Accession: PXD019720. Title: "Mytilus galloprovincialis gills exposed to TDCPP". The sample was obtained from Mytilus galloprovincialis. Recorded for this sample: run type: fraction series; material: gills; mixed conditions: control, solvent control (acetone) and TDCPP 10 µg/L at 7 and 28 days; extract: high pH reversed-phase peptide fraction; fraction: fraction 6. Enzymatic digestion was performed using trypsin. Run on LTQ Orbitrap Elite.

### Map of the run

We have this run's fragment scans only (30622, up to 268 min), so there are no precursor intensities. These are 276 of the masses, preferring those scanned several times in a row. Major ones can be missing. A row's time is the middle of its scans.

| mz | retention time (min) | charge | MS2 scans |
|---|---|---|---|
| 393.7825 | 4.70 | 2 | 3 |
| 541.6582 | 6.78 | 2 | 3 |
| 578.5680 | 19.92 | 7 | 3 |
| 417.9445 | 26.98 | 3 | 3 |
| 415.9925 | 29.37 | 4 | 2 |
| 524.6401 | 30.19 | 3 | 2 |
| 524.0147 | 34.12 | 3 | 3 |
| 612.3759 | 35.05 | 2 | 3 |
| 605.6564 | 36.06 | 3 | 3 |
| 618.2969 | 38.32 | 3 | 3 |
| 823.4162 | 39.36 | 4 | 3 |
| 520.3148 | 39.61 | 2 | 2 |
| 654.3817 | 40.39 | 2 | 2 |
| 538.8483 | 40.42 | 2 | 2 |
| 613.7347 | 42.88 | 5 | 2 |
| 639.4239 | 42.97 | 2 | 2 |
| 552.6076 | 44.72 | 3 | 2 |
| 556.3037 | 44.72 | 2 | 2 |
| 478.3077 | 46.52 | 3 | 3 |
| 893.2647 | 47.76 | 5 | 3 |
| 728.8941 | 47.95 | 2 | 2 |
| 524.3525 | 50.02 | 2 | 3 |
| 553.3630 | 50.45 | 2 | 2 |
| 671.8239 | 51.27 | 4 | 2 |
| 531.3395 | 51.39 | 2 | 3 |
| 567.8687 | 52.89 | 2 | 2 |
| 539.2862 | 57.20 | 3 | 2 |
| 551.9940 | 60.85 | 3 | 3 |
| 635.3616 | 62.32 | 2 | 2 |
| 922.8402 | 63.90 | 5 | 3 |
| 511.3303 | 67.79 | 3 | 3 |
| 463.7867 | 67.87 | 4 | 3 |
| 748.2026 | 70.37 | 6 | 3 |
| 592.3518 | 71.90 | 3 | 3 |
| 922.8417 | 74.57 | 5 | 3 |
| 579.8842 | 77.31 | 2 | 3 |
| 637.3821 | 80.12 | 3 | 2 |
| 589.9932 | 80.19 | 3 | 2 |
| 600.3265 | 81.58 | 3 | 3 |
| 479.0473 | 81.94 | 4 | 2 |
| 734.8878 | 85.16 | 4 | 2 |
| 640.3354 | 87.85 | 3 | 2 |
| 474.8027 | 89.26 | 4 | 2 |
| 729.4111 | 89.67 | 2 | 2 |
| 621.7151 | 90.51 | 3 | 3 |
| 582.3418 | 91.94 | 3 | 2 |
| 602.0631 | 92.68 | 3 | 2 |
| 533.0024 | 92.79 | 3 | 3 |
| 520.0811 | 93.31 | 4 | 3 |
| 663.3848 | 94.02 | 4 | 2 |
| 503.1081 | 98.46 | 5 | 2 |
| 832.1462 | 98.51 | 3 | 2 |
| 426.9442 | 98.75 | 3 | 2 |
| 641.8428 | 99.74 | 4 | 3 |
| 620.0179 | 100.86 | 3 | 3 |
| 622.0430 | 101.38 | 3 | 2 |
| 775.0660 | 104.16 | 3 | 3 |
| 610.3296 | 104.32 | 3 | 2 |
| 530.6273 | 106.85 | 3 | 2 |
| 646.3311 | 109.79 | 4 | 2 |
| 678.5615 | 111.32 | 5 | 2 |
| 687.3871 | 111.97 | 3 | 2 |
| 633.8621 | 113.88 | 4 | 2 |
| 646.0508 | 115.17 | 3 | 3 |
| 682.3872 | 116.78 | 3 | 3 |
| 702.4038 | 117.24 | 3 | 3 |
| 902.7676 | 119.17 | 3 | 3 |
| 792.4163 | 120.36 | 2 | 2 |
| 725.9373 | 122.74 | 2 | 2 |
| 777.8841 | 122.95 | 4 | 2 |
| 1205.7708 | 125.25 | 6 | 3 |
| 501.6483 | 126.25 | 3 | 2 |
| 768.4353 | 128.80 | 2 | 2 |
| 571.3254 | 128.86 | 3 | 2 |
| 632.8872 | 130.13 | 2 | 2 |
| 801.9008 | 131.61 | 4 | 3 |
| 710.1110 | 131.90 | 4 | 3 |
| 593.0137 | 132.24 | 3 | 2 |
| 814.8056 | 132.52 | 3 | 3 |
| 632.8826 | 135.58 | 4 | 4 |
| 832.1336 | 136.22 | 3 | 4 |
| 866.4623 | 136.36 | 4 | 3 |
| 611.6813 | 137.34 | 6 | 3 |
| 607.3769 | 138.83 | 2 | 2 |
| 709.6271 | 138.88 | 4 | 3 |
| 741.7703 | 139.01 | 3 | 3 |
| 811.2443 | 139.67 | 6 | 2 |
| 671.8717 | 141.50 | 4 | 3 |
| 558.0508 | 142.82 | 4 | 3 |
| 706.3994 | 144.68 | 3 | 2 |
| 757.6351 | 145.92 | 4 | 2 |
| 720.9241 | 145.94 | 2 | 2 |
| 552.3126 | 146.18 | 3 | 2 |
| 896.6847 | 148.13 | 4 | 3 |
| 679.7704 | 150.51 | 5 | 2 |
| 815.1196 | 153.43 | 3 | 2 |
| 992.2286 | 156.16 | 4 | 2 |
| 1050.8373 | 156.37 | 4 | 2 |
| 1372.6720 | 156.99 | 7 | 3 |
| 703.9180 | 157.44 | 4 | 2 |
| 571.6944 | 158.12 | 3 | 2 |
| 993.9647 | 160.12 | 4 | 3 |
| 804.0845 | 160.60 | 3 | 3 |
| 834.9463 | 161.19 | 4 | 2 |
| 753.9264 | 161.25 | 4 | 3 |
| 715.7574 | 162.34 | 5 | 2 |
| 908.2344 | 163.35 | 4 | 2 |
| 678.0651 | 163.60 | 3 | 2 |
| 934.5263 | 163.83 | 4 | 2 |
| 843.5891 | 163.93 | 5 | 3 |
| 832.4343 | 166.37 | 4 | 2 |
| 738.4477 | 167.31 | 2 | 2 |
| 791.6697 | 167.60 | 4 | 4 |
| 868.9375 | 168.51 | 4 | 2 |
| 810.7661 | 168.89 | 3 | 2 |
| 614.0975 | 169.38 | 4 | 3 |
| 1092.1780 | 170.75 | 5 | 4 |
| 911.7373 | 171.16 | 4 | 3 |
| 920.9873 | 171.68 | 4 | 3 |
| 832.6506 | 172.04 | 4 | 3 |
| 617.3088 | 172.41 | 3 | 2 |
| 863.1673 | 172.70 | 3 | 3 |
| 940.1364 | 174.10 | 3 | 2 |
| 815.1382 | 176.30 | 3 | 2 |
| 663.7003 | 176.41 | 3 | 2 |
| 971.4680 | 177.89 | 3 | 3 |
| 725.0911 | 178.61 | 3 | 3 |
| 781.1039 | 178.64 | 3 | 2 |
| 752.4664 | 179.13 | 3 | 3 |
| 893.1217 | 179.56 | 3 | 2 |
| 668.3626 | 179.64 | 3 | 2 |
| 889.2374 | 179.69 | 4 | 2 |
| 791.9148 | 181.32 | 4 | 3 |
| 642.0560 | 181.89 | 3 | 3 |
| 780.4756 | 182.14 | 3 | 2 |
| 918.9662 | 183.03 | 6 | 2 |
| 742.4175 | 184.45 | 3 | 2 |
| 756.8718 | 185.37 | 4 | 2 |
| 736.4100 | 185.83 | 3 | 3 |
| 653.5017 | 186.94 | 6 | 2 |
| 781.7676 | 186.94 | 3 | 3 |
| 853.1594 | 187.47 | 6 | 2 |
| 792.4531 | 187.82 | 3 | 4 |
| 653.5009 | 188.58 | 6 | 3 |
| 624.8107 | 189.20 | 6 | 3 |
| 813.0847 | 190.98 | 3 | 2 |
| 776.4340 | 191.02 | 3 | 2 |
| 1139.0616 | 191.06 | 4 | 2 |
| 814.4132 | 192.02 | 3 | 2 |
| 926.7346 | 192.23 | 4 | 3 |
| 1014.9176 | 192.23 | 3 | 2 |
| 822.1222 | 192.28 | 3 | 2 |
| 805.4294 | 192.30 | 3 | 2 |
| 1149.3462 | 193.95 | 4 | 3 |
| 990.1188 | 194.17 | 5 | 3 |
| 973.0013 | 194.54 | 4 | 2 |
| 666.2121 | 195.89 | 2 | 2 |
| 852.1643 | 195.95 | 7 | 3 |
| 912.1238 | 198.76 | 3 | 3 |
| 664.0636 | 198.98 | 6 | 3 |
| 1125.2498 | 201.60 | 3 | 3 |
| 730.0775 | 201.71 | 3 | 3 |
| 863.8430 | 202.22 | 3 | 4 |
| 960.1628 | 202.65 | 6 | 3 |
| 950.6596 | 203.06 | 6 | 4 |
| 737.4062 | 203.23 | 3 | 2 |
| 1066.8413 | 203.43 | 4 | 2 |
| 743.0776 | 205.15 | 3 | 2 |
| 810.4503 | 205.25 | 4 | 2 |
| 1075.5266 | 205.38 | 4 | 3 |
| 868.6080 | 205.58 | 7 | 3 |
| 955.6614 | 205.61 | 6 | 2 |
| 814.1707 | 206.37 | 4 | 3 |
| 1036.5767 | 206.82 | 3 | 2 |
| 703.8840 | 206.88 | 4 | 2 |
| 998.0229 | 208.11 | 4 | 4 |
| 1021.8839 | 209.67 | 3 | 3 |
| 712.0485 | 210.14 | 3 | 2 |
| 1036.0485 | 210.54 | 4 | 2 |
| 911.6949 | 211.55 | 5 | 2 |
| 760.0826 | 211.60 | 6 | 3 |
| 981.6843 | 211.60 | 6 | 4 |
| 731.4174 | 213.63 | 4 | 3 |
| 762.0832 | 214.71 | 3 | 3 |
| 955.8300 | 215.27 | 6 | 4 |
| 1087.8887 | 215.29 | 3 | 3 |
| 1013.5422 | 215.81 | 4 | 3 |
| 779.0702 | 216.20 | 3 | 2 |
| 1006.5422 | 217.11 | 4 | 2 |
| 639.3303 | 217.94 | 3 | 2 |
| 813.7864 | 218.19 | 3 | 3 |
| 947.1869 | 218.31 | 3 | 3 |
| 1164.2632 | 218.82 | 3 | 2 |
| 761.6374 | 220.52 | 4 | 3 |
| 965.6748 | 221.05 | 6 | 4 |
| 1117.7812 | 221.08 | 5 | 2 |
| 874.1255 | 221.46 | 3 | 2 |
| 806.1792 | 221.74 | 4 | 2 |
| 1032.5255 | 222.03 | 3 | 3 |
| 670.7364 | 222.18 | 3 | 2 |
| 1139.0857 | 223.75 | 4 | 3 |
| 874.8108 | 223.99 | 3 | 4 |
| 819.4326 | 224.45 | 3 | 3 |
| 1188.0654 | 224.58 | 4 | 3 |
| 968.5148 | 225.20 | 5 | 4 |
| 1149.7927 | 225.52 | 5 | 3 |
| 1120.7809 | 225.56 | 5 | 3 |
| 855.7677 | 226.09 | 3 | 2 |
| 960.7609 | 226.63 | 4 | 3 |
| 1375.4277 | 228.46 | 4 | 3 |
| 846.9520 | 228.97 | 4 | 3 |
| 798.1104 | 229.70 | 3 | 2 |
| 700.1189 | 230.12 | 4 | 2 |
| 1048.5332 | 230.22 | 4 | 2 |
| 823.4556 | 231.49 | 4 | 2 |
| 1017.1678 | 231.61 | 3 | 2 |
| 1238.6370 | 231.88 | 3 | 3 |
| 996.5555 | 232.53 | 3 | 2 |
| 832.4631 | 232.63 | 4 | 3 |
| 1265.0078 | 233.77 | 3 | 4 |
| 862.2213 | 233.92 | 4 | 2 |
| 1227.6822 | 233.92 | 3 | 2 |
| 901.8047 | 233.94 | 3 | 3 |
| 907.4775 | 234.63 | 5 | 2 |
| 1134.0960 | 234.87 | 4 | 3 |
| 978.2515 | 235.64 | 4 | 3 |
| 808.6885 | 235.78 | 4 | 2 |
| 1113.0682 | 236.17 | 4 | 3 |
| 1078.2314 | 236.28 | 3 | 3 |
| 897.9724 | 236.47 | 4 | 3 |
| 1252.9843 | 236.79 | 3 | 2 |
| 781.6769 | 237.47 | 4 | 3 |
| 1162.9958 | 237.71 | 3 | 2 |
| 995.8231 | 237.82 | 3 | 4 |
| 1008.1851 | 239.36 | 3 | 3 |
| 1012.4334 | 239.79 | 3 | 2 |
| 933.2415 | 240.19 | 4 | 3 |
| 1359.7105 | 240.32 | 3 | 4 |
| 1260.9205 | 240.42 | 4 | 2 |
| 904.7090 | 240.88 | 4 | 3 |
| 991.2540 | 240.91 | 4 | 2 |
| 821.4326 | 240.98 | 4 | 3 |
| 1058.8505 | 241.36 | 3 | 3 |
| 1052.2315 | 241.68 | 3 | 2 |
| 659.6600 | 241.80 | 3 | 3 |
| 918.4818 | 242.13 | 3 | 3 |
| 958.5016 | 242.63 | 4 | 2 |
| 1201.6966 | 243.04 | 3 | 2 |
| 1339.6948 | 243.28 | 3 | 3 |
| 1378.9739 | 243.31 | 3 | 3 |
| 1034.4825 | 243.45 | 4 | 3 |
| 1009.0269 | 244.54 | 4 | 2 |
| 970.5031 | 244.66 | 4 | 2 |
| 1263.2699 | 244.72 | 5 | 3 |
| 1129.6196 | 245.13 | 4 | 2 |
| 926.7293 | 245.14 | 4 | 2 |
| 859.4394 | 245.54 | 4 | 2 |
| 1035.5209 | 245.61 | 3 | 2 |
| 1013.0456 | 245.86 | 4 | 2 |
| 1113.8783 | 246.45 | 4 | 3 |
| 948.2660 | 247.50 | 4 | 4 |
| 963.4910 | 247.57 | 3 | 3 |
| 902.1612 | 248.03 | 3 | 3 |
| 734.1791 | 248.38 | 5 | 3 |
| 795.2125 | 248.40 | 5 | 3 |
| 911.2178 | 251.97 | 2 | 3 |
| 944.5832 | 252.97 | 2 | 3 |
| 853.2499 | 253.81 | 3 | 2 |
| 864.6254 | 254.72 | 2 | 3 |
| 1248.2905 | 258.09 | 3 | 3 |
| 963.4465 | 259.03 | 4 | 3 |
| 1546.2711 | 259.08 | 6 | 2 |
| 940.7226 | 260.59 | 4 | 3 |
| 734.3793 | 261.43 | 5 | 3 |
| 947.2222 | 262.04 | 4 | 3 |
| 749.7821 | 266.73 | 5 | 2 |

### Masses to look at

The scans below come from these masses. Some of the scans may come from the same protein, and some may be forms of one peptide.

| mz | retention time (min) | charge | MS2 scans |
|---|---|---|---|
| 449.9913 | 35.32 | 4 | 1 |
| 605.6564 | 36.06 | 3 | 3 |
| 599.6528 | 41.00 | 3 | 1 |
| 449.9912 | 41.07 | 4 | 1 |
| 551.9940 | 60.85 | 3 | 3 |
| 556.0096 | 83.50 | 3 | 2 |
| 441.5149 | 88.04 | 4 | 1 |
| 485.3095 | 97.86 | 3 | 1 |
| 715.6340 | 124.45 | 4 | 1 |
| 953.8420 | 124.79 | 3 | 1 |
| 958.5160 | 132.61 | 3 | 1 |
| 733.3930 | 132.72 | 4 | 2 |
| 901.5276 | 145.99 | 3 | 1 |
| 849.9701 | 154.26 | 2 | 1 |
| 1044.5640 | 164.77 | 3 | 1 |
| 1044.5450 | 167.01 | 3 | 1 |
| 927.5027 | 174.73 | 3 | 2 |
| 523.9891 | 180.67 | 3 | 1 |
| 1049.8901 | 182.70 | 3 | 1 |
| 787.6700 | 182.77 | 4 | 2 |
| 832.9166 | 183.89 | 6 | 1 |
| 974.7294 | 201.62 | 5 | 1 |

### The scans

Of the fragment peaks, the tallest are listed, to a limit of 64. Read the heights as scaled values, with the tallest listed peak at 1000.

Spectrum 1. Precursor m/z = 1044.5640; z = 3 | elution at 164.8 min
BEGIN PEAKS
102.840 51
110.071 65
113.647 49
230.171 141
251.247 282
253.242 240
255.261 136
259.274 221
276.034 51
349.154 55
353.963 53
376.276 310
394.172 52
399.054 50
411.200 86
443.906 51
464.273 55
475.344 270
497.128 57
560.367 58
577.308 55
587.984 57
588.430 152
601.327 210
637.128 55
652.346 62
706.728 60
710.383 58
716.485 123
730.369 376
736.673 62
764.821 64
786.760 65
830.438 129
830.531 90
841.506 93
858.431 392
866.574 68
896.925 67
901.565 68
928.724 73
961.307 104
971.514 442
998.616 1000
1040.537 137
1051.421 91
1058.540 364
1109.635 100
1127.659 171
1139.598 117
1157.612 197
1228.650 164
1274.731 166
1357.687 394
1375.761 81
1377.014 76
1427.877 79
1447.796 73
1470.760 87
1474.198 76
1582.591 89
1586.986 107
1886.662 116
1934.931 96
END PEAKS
Peaks accounted for:
m/z 376.276: y1 +K[+229.1629]
m/z 475.344: y2 +V
m/z 588.430: y3 +L
m/z 716.485: y4 +Q
m/z 830.531: y5 +N
m/z 901.565: y6 +A
m/z 998.616: y7 +P
m/z 1127.659: y8 +E
m/z 1274.731: y9 +F
m/z 1375.761: y10 +T
m/z 464.273: b2 +[+229.1629]-AY
m/z 601.327: b3 +H
m/z 730.369: b4 +E
m/z 858.431: b5 +Q
m/z 971.514: b6 +L
m/z 1058.540: b7 +S
m/z 1157.612: b8 +V
m/z 1228.650: b9 +A
m/z 1357.687: b10 +E
m/z 1470.760: b11 +I
m/z 1109.635: y8-H2O
m/z 1040.537: b7-H2O
m/z 1139.598: b8-H2O
m/z 830.438: a5
m/z 411.200: int(PANQ)
m/z 110.071: H immonium
m/z 230.171: cleaved tag
What it could be:
#1 [+229.1629]-AYHEQLSVAEITNATFEPANQLVK[+229.1629] | almost certain
From: a variant or close relative of Tubulin alpha chain (MGAL_10B003789, A0A8B6G8A7)

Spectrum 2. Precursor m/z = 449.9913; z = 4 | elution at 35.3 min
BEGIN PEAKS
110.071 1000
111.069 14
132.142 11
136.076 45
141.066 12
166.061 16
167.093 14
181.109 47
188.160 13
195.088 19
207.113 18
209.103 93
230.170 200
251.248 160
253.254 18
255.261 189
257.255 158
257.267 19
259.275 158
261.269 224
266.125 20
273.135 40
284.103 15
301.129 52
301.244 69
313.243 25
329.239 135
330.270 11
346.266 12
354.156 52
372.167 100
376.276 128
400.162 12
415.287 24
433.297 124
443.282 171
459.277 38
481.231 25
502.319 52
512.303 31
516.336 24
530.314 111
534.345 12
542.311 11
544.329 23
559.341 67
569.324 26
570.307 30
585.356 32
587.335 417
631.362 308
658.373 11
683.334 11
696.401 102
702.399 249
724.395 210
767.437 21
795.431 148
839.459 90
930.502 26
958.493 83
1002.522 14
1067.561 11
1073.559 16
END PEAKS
Peaks accounted for:
m/z 376.276: y1 +K[+229.1629]
m/z 433.297: y2 +G
m/z 534.345: y3 +T
m/z 631.362: y4 +D[-18.0106]
m/z 702.399: y5 +A
m/z 839.459: y6 +H
m/z 1002.522: y7 +Y
m/z 1073.559: y8 +A
m/z 329.239: b1 +[+229.1629]-V
m/z 443.282: b2 +N
m/z 530.314: b3 +S
m/z 587.335: b4 +G
m/z 724.395: b5 +H
m/z 795.431: b6 +A
m/z 958.493: b7 +Y
m/z 516.336: y3-H2O
m/z 512.303: b3-H2O
m/z 569.324: b4-H2O
m/z 570.307: b4-NH3
m/z 301.244: a1
m/z 415.287: a2
m/z 502.319: a3
m/z 559.341: a4
m/z 696.401: a5
m/z 767.437: a6
m/z 930.502: a7
m/z 167.093: int(GH-CO)
m/z 181.109: int(HA-CO)
m/z 195.088: int(GH)
m/z 209.103: int(HA)
m/z 266.125: int(GHA)
m/z 273.135: int(YH-CO)
m/z 301.129: int(YH)
m/z 372.167: int(HAY)
m/z 110.071: H immonium
m/z 136.076: Y immonium
m/z 230.170: cleaved tag
What it could be:
#1 [+229.1629]-VNSGHAYHAD[-18.0106]TGK[+229.1629] | about even
#2 [+229.1629]-VNSGHAYHADT[-18.0106]GK[+229.1629] | less likely
Positional isomers that this scan does not fully resolve.
From: Putative C1q domain containing protein MgC1q6 (MgC1q6, F0V443)

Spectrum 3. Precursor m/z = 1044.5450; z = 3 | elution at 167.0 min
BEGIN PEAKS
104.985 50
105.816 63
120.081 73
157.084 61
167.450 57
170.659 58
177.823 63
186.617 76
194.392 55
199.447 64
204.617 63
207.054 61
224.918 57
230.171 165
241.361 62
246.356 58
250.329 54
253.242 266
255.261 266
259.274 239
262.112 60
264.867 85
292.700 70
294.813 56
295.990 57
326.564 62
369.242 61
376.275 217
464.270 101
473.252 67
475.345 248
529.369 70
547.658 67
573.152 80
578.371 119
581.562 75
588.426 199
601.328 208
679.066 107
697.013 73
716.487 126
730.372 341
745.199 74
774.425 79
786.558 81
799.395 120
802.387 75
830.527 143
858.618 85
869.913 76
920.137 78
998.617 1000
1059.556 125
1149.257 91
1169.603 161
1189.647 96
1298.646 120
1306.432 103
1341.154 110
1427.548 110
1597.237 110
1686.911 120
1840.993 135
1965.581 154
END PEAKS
Peaks accounted for:
m/z 376.275: y1 +K[+229.1629]
m/z 475.345: y2 +V
m/z 588.426: y3 +L
m/z 716.487: y4 +Q
m/z 830.527: y5 +N
m/z 998.617: y7 +PA
m/z 464.270: b2 +[+229.1629]-AY
m/z 601.328: b3 +H
m/z 730.372: b4 +E
m/z 799.395: b5 +S[-18.0106]
m/z 1169.603: b9
m/z 1298.646: b10 +E
m/z 120.081: F immonium
m/z 230.171: cleaved tag
What it could be:
#1 [+229.1629]-AYHES[-18.0106]LSVAEITNAC[+57.0215]FEPANQLVK[+229.1629] | about even
#2 [+229.1629]-AYHESLS[-18.0106]VAEITNAC[+57.0215]FEPANQLVK[+229.1629] | about even
Positional isomers that this scan does not fully resolve.
From: a variant or close relative of Tubulin alpha chain (MGAL_10B003789, A0A8B6G8A7)

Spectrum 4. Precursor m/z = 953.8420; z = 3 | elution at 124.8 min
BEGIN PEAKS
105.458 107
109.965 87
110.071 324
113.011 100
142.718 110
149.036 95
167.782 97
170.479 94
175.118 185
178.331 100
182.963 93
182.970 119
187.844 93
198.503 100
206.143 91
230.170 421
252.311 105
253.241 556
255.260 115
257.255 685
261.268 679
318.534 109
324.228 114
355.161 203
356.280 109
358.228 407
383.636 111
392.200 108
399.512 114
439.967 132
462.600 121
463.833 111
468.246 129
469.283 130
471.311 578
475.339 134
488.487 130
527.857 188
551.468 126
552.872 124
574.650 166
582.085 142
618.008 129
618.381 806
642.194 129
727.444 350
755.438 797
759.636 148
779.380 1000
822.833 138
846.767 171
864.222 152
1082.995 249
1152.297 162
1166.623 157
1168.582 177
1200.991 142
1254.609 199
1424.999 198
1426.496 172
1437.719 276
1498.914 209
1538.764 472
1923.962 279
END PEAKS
Peaks accounted for:
m/z 175.118: y1 +R
m/z 779.380: y7
m/z 1437.719: y11
m/z 1538.764: y12 +T
m/z 358.228: b1 +[+229.1629]-Q
m/z 471.311: b2 +L
m/z 618.381: b3 +F
m/z 755.438: b4 +H
m/z 392.200: y3-NH3
m/z 727.444: a4
m/z 355.161: int(PEQ)
m/z 468.246: int(PEQL)
m/z 110.071: H immonium
m/z 230.170: cleaved tag
What it could be:
#1 [+229.1629]-QLFHPEQLVTGK[+229.1629]EDAANNYAR | highly likely
From: a variant or close relative of Tubulin alpha chain (MGAL_10B003789, A0A8B6G8A7)

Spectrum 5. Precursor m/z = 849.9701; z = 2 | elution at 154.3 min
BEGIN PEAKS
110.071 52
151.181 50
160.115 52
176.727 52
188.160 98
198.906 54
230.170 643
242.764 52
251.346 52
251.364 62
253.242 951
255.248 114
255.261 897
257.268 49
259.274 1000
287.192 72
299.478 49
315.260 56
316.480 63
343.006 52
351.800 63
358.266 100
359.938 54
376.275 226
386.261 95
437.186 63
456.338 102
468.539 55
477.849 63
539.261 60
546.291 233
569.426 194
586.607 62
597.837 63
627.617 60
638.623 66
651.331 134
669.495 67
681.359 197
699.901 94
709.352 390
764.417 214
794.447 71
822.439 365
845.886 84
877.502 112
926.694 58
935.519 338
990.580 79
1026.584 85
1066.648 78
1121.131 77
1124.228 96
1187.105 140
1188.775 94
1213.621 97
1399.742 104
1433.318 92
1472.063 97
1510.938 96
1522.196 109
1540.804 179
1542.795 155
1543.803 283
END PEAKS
Peaks accounted for:
m/z 376.275: y1 +K[+229.1629]
m/z 651.331: y3 +C[+57.0215]D
m/z 764.417: y4 +L
m/z 877.502: y5 +I
m/z 990.580: y6 +L
m/z 287.192: b1 +[+229.1629]-G
m/z 386.261: b2 +V
m/z 546.291: b3 +C[+57.0215]
m/z 709.352: b4 +Y
m/z 822.439: b5 +L
m/z 935.519: b6 +I
m/z 358.266: a2
m/z 681.359: a4
m/z 794.447: a5
m/z 437.186: int(C[+57.0215]YL)
m/z 230.170: cleaved tag
What it could be:
#1 [+229.1629]-GVC[+57.0215]YLILC[+57.0215]DK[+229.1629] | almost certain
From: Vesicle-trafficking protein SEC22b (MGAL_10B072626, A0A8B6CZA2)

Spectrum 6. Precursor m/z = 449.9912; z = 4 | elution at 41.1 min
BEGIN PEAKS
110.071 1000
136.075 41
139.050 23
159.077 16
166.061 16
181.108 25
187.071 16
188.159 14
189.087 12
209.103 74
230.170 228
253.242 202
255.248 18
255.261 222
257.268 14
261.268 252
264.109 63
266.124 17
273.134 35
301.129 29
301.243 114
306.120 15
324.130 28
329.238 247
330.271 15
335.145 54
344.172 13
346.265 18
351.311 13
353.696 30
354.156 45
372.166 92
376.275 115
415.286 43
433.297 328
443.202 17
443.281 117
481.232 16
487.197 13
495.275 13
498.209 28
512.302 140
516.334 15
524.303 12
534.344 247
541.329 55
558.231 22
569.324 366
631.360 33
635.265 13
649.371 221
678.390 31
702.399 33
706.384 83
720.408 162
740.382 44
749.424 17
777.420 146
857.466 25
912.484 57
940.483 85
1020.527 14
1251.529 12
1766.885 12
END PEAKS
Peaks accounted for:
m/z 376.275: y1 +K[+229.1629]
m/z 433.297: y2 +G
m/z 534.344: y3 +T
m/z 649.371: y4 +D
m/z 720.408: y5 +A
m/z 857.466: y6 +H
m/z 1020.527: y7 +Y
m/z 329.238: b1 +[+229.1629]-V
m/z 443.281: b2 +N
m/z 512.302: b3 +S[-18.0106]
m/z 569.324: b4 +G
m/z 706.384: b5 +H
m/z 353.696: b5++
m/z 777.420: b6 +A
m/z 940.483: b7 +Y
m/z 516.334: y3-H2O
m/z 631.360: y4-H2O
m/z 702.399: y5-H2O
m/z 495.275: b3-NH3
m/z 301.243: a1
m/z 415.286: a2
m/z 541.329: a4
m/z 678.390: a5
m/z 749.424: a6
m/z 912.484: a7
m/z 159.077: int(TG)
m/z 181.108: int(HA-CO)
m/z 187.071: int(AD)
m/z 209.103: int(HA)
m/z 264.109: int(S[-18.0106]GH)
m/z 266.124: int(GHA)
m/z 273.134: int(YH-CO)
m/z 301.129: int(YH)
m/z 324.130: int(HAD)
m/z 335.145: int(S[-18.0106]GHA)
m/z 372.166: int(HAY)
m/z 443.202: int(AYHA)
m/z 487.197: int(YHAD)
m/z 110.071: H immonium
m/z 136.075: Y immonium
m/z 230.170: cleaved tag
What it could be:
#1 [+229.1629]-VNS[-18.0106]GHAYHADTGK[+229.1629] | highly likely
From: Putative C1q domain containing protein MgC1q6 (MgC1q6, F0V443)

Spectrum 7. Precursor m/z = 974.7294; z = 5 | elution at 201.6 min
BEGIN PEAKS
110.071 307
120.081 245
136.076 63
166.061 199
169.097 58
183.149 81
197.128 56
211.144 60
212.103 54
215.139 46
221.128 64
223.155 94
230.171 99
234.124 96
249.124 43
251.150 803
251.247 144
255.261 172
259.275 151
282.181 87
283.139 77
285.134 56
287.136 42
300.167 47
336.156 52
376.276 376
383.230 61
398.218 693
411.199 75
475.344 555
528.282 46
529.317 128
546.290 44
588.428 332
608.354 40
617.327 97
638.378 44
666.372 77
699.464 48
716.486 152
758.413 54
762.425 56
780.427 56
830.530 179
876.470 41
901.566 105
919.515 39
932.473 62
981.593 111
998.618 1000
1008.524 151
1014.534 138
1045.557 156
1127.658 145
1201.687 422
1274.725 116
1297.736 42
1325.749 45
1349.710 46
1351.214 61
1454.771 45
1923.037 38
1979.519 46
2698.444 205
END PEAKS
Relative to scan 1, this peptide measures about 1737.94 Da heavier. The peaks in common include that scan's y2, y3, y4, y5, y6, y7, y8 and y9.
Peaks accounted for:
m/z 376.276: y1 +K[+229.1629]
m/z 475.344: y2 +V
m/z 588.428: y3 +L
m/z 716.486: y4 +Q
m/z 830.530: y5 +N
m/z 901.566: y6 +A
m/z 998.618: y7 +P
m/z 1127.658: y8 +E
m/z 1274.725: y9 +F
m/z 251.150: b2 +IH
m/z 398.218: b3 +F
m/z 608.354: b5 +PL
m/z 1014.534: b9
m/z 699.464: y4-NH3
m/z 981.593: y7-NH3
m/z 762.425: b7-H2O
m/z 223.155: a2
m/z 169.097: int(AP)
m/z 183.149: int(PL-CO)
m/z 197.128: int(PV)
m/z 211.144: int(PL)
m/z 215.139: int(IT)
m/z 221.128: int(TF-CO)
m/z 249.124: int(TF)
m/z 282.181: int(PLA)
m/z 283.139: int(PAN)
m/z 285.134: int(HF)
m/z 287.136: int(TNA)
m/z 336.156: int(ATY)
m/z 383.230: int(PLAT)
m/z 411.199: int(PANQ)
m/z 546.290: int(PLATY)
m/z 617.327: int(PLATYA)
m/z 110.071: H immonium
m/z 120.081: F immonium
m/z 136.076: Y immonium
m/z 230.171: cleaved tag
What it could be:
#1 IHFPLATYAPVISAEK[+229.1629]AYHEQLSVAEITNATFEPANQLVK[+229.1629] | highly likely
From: a variant or close relative of Tubulin alpha chain (MGAL_10B003789, A0A8B6G8A7)

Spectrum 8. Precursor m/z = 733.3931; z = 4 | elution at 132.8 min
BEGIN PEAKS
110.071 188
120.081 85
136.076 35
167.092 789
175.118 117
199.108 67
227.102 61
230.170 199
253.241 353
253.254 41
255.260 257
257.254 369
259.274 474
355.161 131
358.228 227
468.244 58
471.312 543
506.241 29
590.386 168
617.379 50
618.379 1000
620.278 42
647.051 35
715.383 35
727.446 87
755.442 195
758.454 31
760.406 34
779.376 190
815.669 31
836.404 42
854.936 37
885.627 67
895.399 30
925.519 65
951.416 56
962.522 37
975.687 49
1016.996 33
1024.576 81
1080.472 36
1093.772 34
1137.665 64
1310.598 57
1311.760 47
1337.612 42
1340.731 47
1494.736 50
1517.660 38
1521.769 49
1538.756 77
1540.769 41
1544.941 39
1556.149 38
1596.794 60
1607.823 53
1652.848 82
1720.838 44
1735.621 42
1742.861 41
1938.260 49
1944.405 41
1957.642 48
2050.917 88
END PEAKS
Peaks accounted for:
m/z 175.118: y1 +R
m/z 779.376: y7
m/z 951.416: y8 +D[+57.0215]
m/z 1080.472: y9 +E
m/z 1494.736: y11 +GK[+229.1629]
m/z 854.936: y13++ +IT
m/z 358.228: b1 +[+229.1629]-Q
m/z 471.312: b2 +L
m/z 618.379: b3 +F
m/z 755.442: b4 +H
m/z 506.241: y4-NH3
m/z 620.278: y5-NH3
m/z 590.386: a3
m/z 727.446: a4
m/z 355.161: int(PEQ)
m/z 468.244: int(PEQL)
m/z 110.071: H immonium
m/z 120.081: F immonium
m/z 136.076: Y immonium
m/z 230.170: cleaved tag
What it could be:
#1 [+229.1629]-QLFHPEQLITGK[+229.1629]ED[+57.0215]AANNYAR | about even
#2 [+229.1629]-QLFHPEQLITGK[+229.1629]E[+57.0215]DAANNYAR | less likely
Positional isomers that this scan does not fully resolve.
From: Tubulin alpha chain (MGAL_10B003789, A0A8B6G8A7), if the peptide is right

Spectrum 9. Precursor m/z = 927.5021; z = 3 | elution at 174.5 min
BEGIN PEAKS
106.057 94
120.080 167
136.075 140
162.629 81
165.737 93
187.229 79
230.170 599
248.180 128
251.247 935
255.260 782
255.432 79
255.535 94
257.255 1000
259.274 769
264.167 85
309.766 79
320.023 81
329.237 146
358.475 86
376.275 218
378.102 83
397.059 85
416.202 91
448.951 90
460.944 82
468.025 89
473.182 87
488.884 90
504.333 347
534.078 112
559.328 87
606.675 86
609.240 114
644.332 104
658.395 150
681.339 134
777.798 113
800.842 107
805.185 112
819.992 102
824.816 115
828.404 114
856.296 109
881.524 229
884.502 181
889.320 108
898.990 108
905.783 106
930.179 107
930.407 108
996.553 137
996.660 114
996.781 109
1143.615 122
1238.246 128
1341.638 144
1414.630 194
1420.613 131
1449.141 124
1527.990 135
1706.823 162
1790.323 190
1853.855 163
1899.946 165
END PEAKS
Peaks accounted for:
m/z 376.275: y1 +K[+229.1629]
m/z 504.333: y2 +Q
m/z 881.524: y5 +TYI
m/z 996.553: y6 +D
m/z 1143.615: y7 +F
m/z 329.237: b1 +[+229.1629]-V
m/z 559.328: b3 +ET
m/z 658.395: b4 +V
m/z 1899.946: b14
m/z 884.502: b6-NH3
m/z 120.080: F immonium
m/z 136.075: Y immonium
m/z 230.170: cleaved tag
What it could be:
#1 [+229.1629]-VETVSRPYSFIEFDTYIQK[+229.1629] | highly likely
From: Vesicle-trafficking protein SEC22b (MGAL_10B072626, A0A8B6CZA2)

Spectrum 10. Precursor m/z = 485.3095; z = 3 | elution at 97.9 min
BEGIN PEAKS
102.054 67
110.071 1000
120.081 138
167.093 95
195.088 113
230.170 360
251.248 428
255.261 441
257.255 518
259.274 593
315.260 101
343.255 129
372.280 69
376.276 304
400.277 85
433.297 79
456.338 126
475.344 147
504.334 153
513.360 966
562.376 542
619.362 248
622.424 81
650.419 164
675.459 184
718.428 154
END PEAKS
Peaks accounted for:
m/z 376.276: y1 +K[+229.1629]
m/z 475.344: y2 +V
m/z 562.376: y3 +S
m/z 675.459: y4 +I
m/z 343.255: b1 +[+229.1629]-L
m/z 456.338: b2 +I
m/z 513.360: b3 +G
m/z 650.419: b4 +H
m/z 315.260: a1
m/z 622.424: a4
m/z 167.093: int(GH-CO)
m/z 195.088: int(GH)
m/z 102.054: E immonium
m/z 110.071: H immonium
m/z 230.170: cleaved tag
What it could be:
#1 [+229.1629]-LIGHEISVK[+229.1629] | almost certain
From: Nesprin-1 (MGAL_10B084131, A0A8B6BKF2)

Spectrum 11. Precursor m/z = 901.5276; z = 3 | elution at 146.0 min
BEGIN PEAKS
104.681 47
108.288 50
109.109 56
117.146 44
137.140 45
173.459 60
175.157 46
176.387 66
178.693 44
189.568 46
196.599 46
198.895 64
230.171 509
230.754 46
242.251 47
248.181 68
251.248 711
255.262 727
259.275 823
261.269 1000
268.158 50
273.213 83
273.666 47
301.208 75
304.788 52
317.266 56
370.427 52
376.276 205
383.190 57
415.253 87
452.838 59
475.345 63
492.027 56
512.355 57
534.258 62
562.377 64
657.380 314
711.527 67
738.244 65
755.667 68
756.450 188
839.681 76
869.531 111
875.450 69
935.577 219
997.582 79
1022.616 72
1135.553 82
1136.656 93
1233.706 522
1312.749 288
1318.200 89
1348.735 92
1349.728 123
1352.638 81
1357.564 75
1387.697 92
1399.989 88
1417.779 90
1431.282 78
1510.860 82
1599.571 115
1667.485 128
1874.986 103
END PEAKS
Peaks accounted for:
m/z 376.276: y1 +K[+229.1629]
m/z 475.345: y2 +V
m/z 562.377: y3 +S
m/z 935.577: y6 +PLY
m/z 1022.616: y7 +S
m/z 1136.656: y8 +N
m/z 1233.706: y9 +P
m/z 1348.735: y10 +D
m/z 301.208: b1 +[+229.1629]-A
m/z 415.253: b2 +N
m/z 657.380: b4 +LE
m/z 756.450: b5 +V
m/z 869.531: b6 +L
m/z 997.582: b7 +Q
m/z 273.213: a1
m/z 230.171: cleaved tag
m/z 1349.728: y10 isotope
What it could be:
#1 [+229.1629]-ANLEVLQK[+229.1629]DPNSPLYSVK[+229.1629] | almost certain
From: RNA helicase (MGAL_10B010977, A0A8B6G7L2)

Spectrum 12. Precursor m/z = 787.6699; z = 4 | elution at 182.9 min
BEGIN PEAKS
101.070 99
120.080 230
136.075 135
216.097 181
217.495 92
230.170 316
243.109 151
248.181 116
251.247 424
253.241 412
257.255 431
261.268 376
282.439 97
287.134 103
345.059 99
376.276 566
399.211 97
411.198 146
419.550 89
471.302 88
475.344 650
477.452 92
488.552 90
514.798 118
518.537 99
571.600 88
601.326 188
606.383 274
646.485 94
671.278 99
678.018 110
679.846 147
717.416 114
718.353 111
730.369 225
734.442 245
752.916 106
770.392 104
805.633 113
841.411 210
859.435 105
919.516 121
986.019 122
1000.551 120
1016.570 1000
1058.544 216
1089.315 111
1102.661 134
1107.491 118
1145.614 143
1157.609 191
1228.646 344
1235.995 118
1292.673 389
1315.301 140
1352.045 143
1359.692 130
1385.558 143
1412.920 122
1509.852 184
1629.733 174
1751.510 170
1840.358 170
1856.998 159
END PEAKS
Peaks accounted for:
m/z 376.276: y1 +K[+229.1629]
m/z 475.344: y2 +V
m/z 606.383: y3 +M
m/z 734.442: y4 +Q
m/z 919.516: y6 +AN
m/z 1016.570: y7 +P
m/z 1145.614: y8 +E
m/z 1292.673: y9 +F
m/z 601.326: b3 +[+229.1629]-AYH
m/z 730.369: b4 +E
m/z 1058.544: b7 +QLS
m/z 1157.609: b8 +V
m/z 1228.646: b9 +A
m/z 717.416: y4-NH3
m/z 216.097: int(TN)
m/z 243.109: int(NQ)
m/z 287.134: int(TNA)
m/z 411.198: int(PANQ)
m/z 101.070: Q immonium
m/z 120.080: F immonium
m/z 136.075: Y immonium
m/z 230.170: cleaved tag
What it could be:
#1 [+229.1629]-AYHEQLSVAEITNAVFEPANQMVK[+229.1629] | almost certain
From: a variant or close relative of Tubulin alpha chain (MGAL_10B003789, A0A8B6G8A7)

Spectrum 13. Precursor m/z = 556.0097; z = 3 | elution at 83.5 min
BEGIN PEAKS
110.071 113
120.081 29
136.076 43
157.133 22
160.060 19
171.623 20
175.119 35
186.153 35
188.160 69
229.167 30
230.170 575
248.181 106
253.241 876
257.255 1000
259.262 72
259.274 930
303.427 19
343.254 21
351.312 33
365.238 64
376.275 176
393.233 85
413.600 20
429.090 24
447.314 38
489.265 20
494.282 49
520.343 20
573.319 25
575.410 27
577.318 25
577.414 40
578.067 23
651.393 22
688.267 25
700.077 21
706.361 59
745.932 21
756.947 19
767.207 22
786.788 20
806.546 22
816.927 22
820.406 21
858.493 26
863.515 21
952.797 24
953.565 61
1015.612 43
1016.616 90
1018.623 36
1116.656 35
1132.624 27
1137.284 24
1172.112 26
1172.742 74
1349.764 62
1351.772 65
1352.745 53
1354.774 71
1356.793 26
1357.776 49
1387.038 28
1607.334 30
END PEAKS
Peaks accounted for:
m/z 376.275: y1 +K[+229.1629]
m/z 1172.742: y6
m/z 393.233: b1 +[+229.1629]-Y
m/z 494.282: b2 +T
m/z 706.361: b4 +PD
m/z 820.406: b5 +N
m/z 573.319: b3-H2O
m/z 365.238: a1
m/z 136.076: Y immonium
m/z 230.170: cleaved tag
What it could be:
#1 [+229.1629]-YTPDNLK[+229.1629]K[+229.1629] | more likely than not
From: Dynein heavy chain 2, cytosolic (MGAL_10B083527, A0A8B6GVD5), if the peptide is right

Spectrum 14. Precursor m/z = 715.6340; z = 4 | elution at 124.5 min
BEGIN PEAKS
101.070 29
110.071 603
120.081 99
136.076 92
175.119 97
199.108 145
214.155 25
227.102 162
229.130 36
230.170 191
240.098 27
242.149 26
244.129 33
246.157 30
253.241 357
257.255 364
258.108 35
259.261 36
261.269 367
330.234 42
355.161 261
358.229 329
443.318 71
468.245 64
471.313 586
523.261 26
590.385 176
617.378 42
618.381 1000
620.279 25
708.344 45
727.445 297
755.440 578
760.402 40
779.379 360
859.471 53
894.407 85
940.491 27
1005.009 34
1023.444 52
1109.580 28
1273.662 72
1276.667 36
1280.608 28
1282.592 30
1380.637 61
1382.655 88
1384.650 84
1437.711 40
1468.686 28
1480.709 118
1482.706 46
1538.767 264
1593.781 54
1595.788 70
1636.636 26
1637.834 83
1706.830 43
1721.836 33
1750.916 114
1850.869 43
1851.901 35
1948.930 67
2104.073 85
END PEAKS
Same neutral mass as scan 4, at another charge and at about the same time. Recurring here: scan 4's b1, b2, b3, b4, y1, y7, y11 and y12.
Peaks accounted for:
m/z 175.119: y1 +R
m/z 246.157: y2 +A
m/z 523.261: y4 +NY
m/z 708.344: y6 +AN
m/z 779.379: y7 +A
m/z 894.407: y8 +D
m/z 1023.444: y9 +E
m/z 1437.711: y11 +GK[+229.1629]
m/z 1538.767: y12 +T
m/z 1637.834: y13 +V
m/z 1750.916: y14 +L
m/z 358.229: b1 +[+229.1629]-Q
m/z 471.313: b2 +L
m/z 618.381: b3 +F
m/z 755.440: b4 +H
m/z 1109.580: b7 +PEQ
m/z 229.130: y2-NH3
m/z 620.279: y5-NH3
m/z 330.234: a1
m/z 443.318: a2
m/z 590.385: a3
m/z 727.445: a4
m/z 199.108: int(PE-CO)
m/z 214.155: int(QL-CO)
m/z 227.102: int(PE)
m/z 240.098: int(EQ-H2O)
m/z 242.149: int(QL)
m/z 258.108: int(EQ)
m/z 355.161: int(PEQ)
m/z 468.245: int(PEQL)
m/z 101.070: Q immonium
m/z 110.071: H immonium
m/z 120.081: F immonium
m/z 136.076: Y immonium
m/z 230.170: cleaved tag
What it could be:
#1 [+229.1629]-QLFHPEQLVTGK[+229.1629]EDAANNYAR | almost certain
From: a variant or close relative of Tubulin alpha chain (MGAL_10B003789, A0A8B6G8A7)

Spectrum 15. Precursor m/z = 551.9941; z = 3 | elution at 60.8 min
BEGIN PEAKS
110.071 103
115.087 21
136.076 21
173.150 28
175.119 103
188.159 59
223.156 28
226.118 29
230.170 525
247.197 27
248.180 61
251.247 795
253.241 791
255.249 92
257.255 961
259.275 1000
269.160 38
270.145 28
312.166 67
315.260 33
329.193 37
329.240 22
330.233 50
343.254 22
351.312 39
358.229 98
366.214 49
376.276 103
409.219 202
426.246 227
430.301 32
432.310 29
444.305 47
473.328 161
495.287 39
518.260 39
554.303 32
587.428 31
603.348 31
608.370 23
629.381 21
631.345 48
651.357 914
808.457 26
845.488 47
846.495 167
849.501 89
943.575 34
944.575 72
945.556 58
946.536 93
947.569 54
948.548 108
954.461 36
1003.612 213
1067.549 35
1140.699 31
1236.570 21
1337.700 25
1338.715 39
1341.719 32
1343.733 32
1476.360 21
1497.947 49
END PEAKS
Peaks accounted for:
m/z 175.119: y1 +R
m/z 329.193: y3 +PG
m/z 426.246: y4 +P
m/z 554.303: y5 +Q
m/z 651.357: y6 +P
m/z 954.461: y9 +STD
m/z 1067.549: y10 +I
m/z 587.428: b1 +[+229.1629]-K[+229.1629]
m/z 1003.612: b5
m/z 312.166: y3-NH3
m/z 409.219: y4-NH3
m/z 230.170: cleaved tag
What it could be:
#1 [+229.1629]-K[+229.1629]ISTDPQPPGR | almost certain
From: Vesicle-trafficking protein SEC22b (MGAL_10B072626, A0A8B6CZA2)

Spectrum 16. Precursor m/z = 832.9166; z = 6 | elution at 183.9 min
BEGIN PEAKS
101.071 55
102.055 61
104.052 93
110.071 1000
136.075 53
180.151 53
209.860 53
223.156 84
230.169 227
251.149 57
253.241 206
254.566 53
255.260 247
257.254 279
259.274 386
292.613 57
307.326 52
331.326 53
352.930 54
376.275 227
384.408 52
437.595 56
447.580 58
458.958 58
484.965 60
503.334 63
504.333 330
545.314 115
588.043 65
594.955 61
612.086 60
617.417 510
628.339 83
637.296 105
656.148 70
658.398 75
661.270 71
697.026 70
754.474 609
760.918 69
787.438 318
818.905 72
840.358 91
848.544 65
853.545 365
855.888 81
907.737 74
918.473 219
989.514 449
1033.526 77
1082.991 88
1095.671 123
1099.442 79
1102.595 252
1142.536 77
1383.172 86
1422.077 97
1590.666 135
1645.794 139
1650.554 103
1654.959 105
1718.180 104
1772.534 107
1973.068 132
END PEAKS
Peaks accounted for:
m/z 376.275: y1 +K[+229.1629]
m/z 504.333: y2 +Q
m/z 617.417: y3 +L
m/z 754.474: y4 +H
m/z 853.545: y5 +V
m/z 1095.671: y7 +EI
m/z 545.314: b3 +[+229.1629]-DSI
m/z 658.398: b4 +L
m/z 787.438: b5 +E
m/z 918.473: b6 +M
m/z 989.514: b7 +A
m/z 1102.595: b8 +L
m/z 223.156: int(LH-CO)
m/z 251.149: int(LH)
m/z 101.071: Q immonium
m/z 102.055: E immonium
m/z 104.052: M immonium
m/z 110.071: H immonium
m/z 230.169: cleaved tag
What it could be:
#1 [+229.1629]-DSILEMALHVNDHDEMIIHADAEHLELGC[+57.0215]ASNSEIVHLQK[+229.1629] | highly likely
From: Putative C1q domain containing protein MgC1q6 (MgC1q6, F0V443)

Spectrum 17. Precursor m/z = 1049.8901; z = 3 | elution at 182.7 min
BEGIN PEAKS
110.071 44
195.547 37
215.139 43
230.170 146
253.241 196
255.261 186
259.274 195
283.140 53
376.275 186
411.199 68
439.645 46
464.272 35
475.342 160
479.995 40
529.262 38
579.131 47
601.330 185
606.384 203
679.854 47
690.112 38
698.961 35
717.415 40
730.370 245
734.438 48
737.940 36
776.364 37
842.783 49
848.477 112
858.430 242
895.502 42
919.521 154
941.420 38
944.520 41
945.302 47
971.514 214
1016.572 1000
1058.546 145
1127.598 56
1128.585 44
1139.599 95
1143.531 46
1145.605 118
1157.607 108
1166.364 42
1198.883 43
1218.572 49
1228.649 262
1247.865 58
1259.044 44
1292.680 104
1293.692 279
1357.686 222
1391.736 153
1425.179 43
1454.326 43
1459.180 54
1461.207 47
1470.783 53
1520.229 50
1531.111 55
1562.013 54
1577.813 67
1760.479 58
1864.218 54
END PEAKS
Same neutral mass as scan 12, in a different charge state and at about the same time. Recurring here: scan 12's y1, y2, y3, y4, y6, y7, y8 and y9.
Peaks accounted for:
m/z 376.275: y1 +K[+229.1629]
m/z 475.342: y2 +V
m/z 606.384: y3 +M
m/z 734.438: y4 +Q
m/z 848.477: y5 +N
m/z 919.521: y6 +A
m/z 1016.572: y7 +P
m/z 1145.605: y8 +E
m/z 1292.680: y9 +F
m/z 1391.736: y10 +V
m/z 464.272: b2 +[+229.1629]-AY
m/z 601.330: b3 +H
m/z 730.370: b4 +E
m/z 858.430: b5 +Q
m/z 971.514: b6 +L
m/z 1058.546: b7 +S
m/z 1157.607: b8 +V
m/z 1228.649: b9 +A
m/z 1357.686: b10 +E
m/z 1470.783: b11 +I
m/z 717.415: y4-NH3
m/z 1127.598: y8-H2O
m/z 1128.585: y8-NH3
m/z 1139.599: b8-H2O
m/z 215.139: int(IT)
m/z 283.140: int(PAN)
m/z 411.199: int(PANQ)
m/z 110.071: H immonium
m/z 230.170: cleaved tag
What it could be:
#1 [+229.1629]-AYHEQLSVAEITNAVFEPANQMVK[+229.1629] | almost certain
From: a variant or close relative of Tubulin alpha chain (MGAL_10B003789, A0A8B6G8A7)

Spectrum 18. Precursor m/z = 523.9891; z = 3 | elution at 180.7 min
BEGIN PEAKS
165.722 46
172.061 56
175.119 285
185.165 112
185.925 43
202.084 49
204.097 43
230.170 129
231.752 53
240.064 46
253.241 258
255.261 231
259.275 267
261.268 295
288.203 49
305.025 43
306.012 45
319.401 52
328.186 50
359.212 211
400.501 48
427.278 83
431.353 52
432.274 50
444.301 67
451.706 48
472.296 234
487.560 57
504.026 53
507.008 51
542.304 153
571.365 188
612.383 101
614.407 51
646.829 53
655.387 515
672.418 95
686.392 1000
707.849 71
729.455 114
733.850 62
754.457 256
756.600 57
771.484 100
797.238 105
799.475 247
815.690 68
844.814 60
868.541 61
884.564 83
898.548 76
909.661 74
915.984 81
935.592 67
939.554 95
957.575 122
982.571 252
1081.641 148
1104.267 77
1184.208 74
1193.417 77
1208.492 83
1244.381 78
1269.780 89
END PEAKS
Peaks accounted for:
m/z 175.119: y1 +R
m/z 288.203: y2 +I
m/z 444.301: y3 +R
m/z 672.418: y5 +LD
m/z 771.484: y6 +V
m/z 884.564: y7 +L
m/z 359.212: b1 +[+229.1629]-E
m/z 472.296: b2 +I
m/z 571.365: b3 +V
m/z 686.392: b4 +D
m/z 799.475: b5 +L
m/z 898.548: b6 +V
m/z 427.278: y3-NH3
m/z 542.304: y4-NH3
m/z 655.387: y5-NH3
m/z 754.457: y6-NH3
m/z 982.571: y8-NH3
m/z 1081.641: y9-NH3
m/z 328.186: int(IVD)
m/z 230.170: cleaved tag
What it could be:
#1 [+229.1629]-EIVDLVLDRIR | about even
#2 [+229.1629]-EIVDLVLDRLR | about even
Mass alone cannot separate the I and L versions.
From: Tubulin alpha chain (MGAL_10B003789, A0A8B6G8A7)

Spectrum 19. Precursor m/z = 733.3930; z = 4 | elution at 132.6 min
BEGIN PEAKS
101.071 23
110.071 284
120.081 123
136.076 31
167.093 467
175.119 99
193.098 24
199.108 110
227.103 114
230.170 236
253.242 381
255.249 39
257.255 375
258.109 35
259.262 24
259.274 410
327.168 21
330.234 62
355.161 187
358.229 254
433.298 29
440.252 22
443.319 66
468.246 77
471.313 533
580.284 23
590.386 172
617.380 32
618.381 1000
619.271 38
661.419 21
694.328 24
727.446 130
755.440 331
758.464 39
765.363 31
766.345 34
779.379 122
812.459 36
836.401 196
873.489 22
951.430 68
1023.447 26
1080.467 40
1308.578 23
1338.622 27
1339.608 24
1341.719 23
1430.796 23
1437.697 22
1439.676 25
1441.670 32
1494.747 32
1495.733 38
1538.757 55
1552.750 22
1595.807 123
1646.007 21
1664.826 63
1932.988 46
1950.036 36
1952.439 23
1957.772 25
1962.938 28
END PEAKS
Peaks accounted for: nothing assigned
What it could be: unassigned

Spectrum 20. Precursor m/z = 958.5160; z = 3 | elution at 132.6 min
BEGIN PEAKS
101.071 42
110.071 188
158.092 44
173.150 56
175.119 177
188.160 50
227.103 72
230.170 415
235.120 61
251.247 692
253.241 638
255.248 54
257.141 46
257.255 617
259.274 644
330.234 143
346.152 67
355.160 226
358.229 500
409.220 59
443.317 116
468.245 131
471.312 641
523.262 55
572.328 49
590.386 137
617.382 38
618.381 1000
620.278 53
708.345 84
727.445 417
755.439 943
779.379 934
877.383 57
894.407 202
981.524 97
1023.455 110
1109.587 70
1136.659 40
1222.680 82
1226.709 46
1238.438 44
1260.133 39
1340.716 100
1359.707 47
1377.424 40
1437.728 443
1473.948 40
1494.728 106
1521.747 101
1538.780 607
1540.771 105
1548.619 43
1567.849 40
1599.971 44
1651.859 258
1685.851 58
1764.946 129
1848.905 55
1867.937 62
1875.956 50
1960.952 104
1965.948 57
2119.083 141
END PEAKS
Peaks accounted for:
m/z 175.119: y1 +R
m/z 409.220: y3 +YA
m/z 523.262: y4 +N
m/z 708.345: y6 +AN
m/z 779.379: y7 +A
m/z 894.407: y8 +D
m/z 1023.455: y9 +E
m/z 1437.728: y11 +GK[+229.1629]
m/z 1538.780: y12 +T
m/z 1651.859: y13 +I
m/z 1764.946: y14 +L
m/z 2119.083: y17 +PEQ
m/z 358.229: b1 +[+229.1629]-Q
m/z 471.312: b2 +L
m/z 618.381: b3 +F
m/z 755.439: b4 +H
m/z 1109.587: b7 +PEQ
m/z 1222.680: b8 +L
m/z 158.092: y1-NH3
m/z 620.278: y5-NH3
m/z 877.383: y8-NH3
m/z 1521.747: y12-NH3
m/z 330.234: a1
m/z 443.317: a2
m/z 590.386: a3
m/z 727.445: a4
m/z 227.103: int(PE)
m/z 235.120: int(HP)
m/z 355.160: int(PEQ)
m/z 468.245: int(PEQL)
m/z 101.071: Q immonium
m/z 110.071: H immonium
m/z 230.170: cleaved tag
What it could be:
#1 [+229.1629]-QLFHPEQLITGK[+229.1629]EDAANNYAR | almost certain
From: Tubulin alpha chain (MGAL_10B003789, A0A8B6G8A7)

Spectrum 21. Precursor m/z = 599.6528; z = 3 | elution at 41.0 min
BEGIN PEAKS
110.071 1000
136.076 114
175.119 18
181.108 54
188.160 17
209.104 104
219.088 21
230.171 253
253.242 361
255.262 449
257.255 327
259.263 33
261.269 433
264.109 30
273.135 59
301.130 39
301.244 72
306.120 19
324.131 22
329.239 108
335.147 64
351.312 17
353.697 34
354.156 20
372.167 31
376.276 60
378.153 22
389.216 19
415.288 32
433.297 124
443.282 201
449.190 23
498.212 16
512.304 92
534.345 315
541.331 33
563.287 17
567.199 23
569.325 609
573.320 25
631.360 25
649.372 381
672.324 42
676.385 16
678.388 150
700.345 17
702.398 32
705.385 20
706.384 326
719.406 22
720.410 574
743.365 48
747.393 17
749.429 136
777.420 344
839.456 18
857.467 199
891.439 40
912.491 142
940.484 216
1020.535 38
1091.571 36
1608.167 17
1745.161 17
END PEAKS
The same neutral mass as scan 6, at another charge and at about the same time. The peaks in common include scan 6's b7, y1, y2, y3, y4, y5, y6 and y7.
Peaks accounted for:
m/z 376.276: y1 +K[+229.1629]
m/z 433.297: y2 +G
m/z 534.345: y3 +T
m/z 649.372: y4 +D
m/z 720.410: y5 +A
m/z 857.467: y6 +H
m/z 1020.535: y7 +Y
m/z 1091.571: y8 +A
m/z 329.239: b1 +[+229.1629]-V
m/z 443.282: b2 +N
m/z 512.304: b3 +S[-18.0106]
m/z 569.325: b4 +G
m/z 706.384: b5 +H
m/z 353.697: b5++
m/z 777.420: b6 +A
m/z 389.216: b6++
m/z 940.484: b7 +Y
m/z 631.360: y4-H2O
m/z 702.398: y5-H2O
m/z 839.456: y6-H2O
m/z 301.244: a1
m/z 415.288: a2
m/z 541.331: a4
m/z 678.388: a5
m/z 749.429: a6
m/z 912.491: a7
m/z 181.108: int(HA-CO)
m/z 209.104: int(HA)
m/z 264.109: int(S[-18.0106]GH)
m/z 273.135: int(YH-CO)
m/z 301.130: int(YH)
m/z 324.131: int(HAD)
m/z 335.147: int(S[-18.0106]GHA)
m/z 372.167: int(HAY)
m/z 378.153: int(NS[-18.0106]GH)
m/z 110.071: H immonium
m/z 136.076: Y immonium
m/z 230.171: cleaved tag
What it could be:
#1 [+229.1629]-VNS[-18.0106]GHAYHADTGK[+229.1629] | highly likely
From: Putative C1q domain containing protein MgC1q6 (MgC1q6, F0V443)

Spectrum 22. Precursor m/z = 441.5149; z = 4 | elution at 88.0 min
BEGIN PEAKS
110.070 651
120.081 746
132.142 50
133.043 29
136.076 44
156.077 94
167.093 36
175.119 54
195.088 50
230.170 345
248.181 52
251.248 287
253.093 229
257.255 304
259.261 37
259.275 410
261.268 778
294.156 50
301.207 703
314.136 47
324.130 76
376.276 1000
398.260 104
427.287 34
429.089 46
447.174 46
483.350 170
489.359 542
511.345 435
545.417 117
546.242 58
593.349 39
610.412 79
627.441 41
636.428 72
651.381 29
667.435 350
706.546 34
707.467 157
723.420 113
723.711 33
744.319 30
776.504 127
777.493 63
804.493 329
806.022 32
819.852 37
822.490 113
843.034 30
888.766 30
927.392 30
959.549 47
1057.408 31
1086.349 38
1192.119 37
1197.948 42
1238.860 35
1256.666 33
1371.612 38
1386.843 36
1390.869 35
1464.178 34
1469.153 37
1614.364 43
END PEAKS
Peaks accounted for:
m/z 376.276: y1 +K[+229.1629]
m/z 489.359: y2 +L
m/z 636.428: y3 +F
m/z 707.467: y4 +A
m/z 822.490: y5 +D
m/z 959.549: y6 +H
m/z 301.207: b1 +[+229.1629]-A
m/z 398.260: b2 +P
m/z 511.345: b3 +I
m/z 610.412: b4 +V
m/z 667.435: b5 +G
m/z 804.493: b6 +H
m/z 1256.666: b10-H2O
m/z 483.350: a3
m/z 776.504: a6
m/z 167.093: int(GH-CO)
m/z 195.088: int(GH)
m/z 253.093: int(HD)
m/z 294.156: int(VGH)
m/z 324.130: int(HDA)
m/z 447.174: int(GHHD)
m/z 110.070: H immonium
m/z 120.081: F immonium
m/z 230.170: cleaved tag
What it could be:
#1 [+229.1629]-APIVGHHDAFLK[+229.1629] | almost certain
From: Putative C1q domain containing protein MgC1q6 (MgC1q6, F0V443)

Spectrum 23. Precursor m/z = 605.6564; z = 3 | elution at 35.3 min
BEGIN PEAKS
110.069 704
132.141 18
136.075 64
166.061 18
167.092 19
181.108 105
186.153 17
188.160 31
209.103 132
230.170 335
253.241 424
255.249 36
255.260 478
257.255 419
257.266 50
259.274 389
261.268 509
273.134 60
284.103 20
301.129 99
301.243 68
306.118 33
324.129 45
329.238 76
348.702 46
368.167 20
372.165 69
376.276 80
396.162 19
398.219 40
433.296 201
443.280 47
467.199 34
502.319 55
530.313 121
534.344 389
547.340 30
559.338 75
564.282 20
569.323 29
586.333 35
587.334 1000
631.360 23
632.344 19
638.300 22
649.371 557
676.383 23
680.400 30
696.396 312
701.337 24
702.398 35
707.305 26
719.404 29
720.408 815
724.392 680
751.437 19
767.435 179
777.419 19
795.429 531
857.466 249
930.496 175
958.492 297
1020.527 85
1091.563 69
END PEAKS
Compared with scan 21, this peptide measures about 18.01 Da heavier. The peaks in common include scan 21's y1, y2, y3, y4, y5, y6, y7 and y8. Shifted by that mass, divided by the ion's charge: that scan's b3 to 530.313, b4 to 587.334, b5 to 724.392, b6 to 795.429, b6++ to 398.219.
Peaks accounted for:
m/z 376.276: y1 +K[+229.1629]
m/z 433.296: y2 +G
m/z 534.344: y3 +T
m/z 649.371: y4 +D
m/z 720.408: y5 +A
m/z 857.466: y6 +H
m/z 1020.527: y7 +Y
m/z 1091.563: y8 +A
m/z 329.238: b1 +[+229.1629]-V
m/z 443.280: b2 +N
m/z 530.313: b3 +S
m/z 587.334: b4 +G
m/z 724.392: b5 +H
m/z 795.429: b6 +A
m/z 398.219: b6++
m/z 958.492: b7 +Y
m/z 631.360: y4-H2O
m/z 632.344: y4-NH3
m/z 702.398: y5-H2O
m/z 569.323: b4-H2O
m/z 777.419: b6-H2O
m/z 301.243: a1
m/z 502.319: a3
m/z 559.338: a4
m/z 696.396: a5
m/z 767.435: a6
m/z 930.496: a7
m/z 181.108: int(HA-CO)
m/z 209.103: int(HA)
m/z 273.134: int(YH-CO)
m/z 301.129: int(YH)
m/z 324.129: int(HAD)
m/z 372.165: int(HAY)
m/z 396.162: int(NSGH)
m/z 136.075: Y immonium
m/z 230.170: cleaved tag
What it could be:
#1 [+229.1629]-VNSGHAYHADTGK[+229.1629] | almost certain
From: Putative C1q domain containing protein MgC1q6 (MgC1q6, F0V443)

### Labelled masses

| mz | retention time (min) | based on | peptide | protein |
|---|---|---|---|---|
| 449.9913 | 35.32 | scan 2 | [+229.1629]-VNSGHAYHAD[-18.0106]TGK[+229.1629] (site uncertain) | MgC1q6 |
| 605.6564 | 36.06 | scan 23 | [+229.1629]-VNSGHAYHADTGK[+229.1629] | MgC1q6 |
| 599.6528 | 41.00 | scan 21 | [+229.1629]-VNS[-18.0106]GHAYHADTGK[+229.1629] | MgC1q6 |
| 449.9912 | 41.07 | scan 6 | [+229.1629]-VNS[-18.0106]GHAYHADTGK[+229.1629] | MgC1q6 |
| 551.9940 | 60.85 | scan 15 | [+229.1629]-K[+229.1629]ISTDPQPPGR | Vesicle-trafficking protein SEC22b (A0A8B6CZA2) |
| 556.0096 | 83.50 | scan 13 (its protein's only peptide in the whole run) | [+229.1629]-YTPDNLK[+229.1629]K[+229.1629] (uncertain) | Dynein heavy chain 2, cytosolic (A0A8B6GVD5), if the peptide is right (rests on one peptide) |
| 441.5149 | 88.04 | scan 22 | [+229.1629]-APIVGHHDAFLK[+229.1629] | MgC1q6 |
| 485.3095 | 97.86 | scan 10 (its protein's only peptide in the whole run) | [+229.1629]-LIGHEISVK[+229.1629] | Nesprin-1 (A0A8B6BKF2) (rests on one peptide) |
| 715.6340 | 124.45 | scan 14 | [+229.1629]-QLFHPEQLVTGK[+229.1629]EDAANNYAR | a variant or close relative of Tubulin alpha chain (A0A8B6G8A7) |
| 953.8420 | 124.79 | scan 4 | [+229.1629]-QLFHPEQLVTGK[+229.1629]EDAANNYAR | a variant or close relative of Tubulin alpha chain (A0A8B6G8A7) |
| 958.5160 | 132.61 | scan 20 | [+229.1629]-QLFHPEQLITGK[+229.1629]EDAANNYAR | Tubulin alpha chain (A0A8B6G8A7) |
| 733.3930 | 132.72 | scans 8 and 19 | [+229.1629]-QLFHPEQLITGK[+229.1629]ED[+57.0215]AANNYAR (uncertain) | Tubulin alpha chain (A0A8B6G8A7), if the peptide is right |
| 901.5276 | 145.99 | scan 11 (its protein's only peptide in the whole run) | [+229.1629]-ANLEVLQK[+229.1629]DPNSPLYSVK[+229.1629] | RNA helicase (A0A8B6G7L2) (rests on one peptide) |
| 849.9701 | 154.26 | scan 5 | [+229.1629]-GVC[+57.0215]YLILC[+57.0215]DK[+229.1629] | Vesicle-trafficking protein SEC22b (A0A8B6CZA2) |
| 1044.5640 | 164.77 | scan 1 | [+229.1629]-AYHEQLSVAEITNATFEPANQLVK[+229.1629] | a variant or close relative of Tubulin alpha chain (A0A8B6G8A7) |
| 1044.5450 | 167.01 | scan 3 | [+229.1629]-AYHES[-18.0106]LSVAEITNAC[+57.0215]FEPANQLVK[+229.1629] (site uncertain) | a variant or close relative of Tubulin alpha chain (A0A8B6G8A7) |
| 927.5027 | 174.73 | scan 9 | [+229.1629]-VETVSRPYSFIEFDTYIQK[+229.1629] | Vesicle-trafficking protein SEC22b (A0A8B6CZA2) |
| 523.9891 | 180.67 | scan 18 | [+229.1629]-EIVDLVLDRIR (I or L uncertain) | Tubulin alpha chain (A0A8B6G8A7) |
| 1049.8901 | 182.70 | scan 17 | [+229.1629]-AYHEQLSVAEITNAVFEPANQMVK[+229.1629] | a variant or close relative of Tubulin alpha chain (A0A8B6G8A7) |
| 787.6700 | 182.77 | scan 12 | [+229.1629]-AYHEQLSVAEITNAVFEPANQMVK[+229.1629] | a variant or close relative of Tubulin alpha chain (A0A8B6G8A7) |
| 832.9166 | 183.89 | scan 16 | [+229.1629]-DSILEMALHVNDHDEMIIHADAEHLELGC[+57.0215]ASNSEIVHLQK[+229.1629] | MgC1q6 |
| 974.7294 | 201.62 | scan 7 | IHFPLATYAPVISAEK[+229.1629]AYHEQLSVAEITNATFEPANQLVK[+229.1629] | a variant or close relative of Tubulin alpha chain (A0A8B6G8A7) |

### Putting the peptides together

- Scans 1, 3, 4, 7, 12, 14, 17, 18 and 20: 7 peptides of Tubulin alpha chain (MGAL_10B003789, A0A8B6G8A7) or of its close relatives. Scan 8 may belong here too.
- Scans 2, 6, 16, 21, 22 and 23: 3 peptides of Putative C1q domain containing protein MgC1q6 (MgC1q6, F0V443). These scans cover residues 32-43, 129-141 and 161-200 of its 231 residues.
- Scans 5, 9 and 15: 3 peptides of Vesicle-trafficking protein SEC22b (MGAL_10B072626, A0A8B6CZA2). These scans cover residues 43-53, 70-79 and 105-123 of its 217 residues.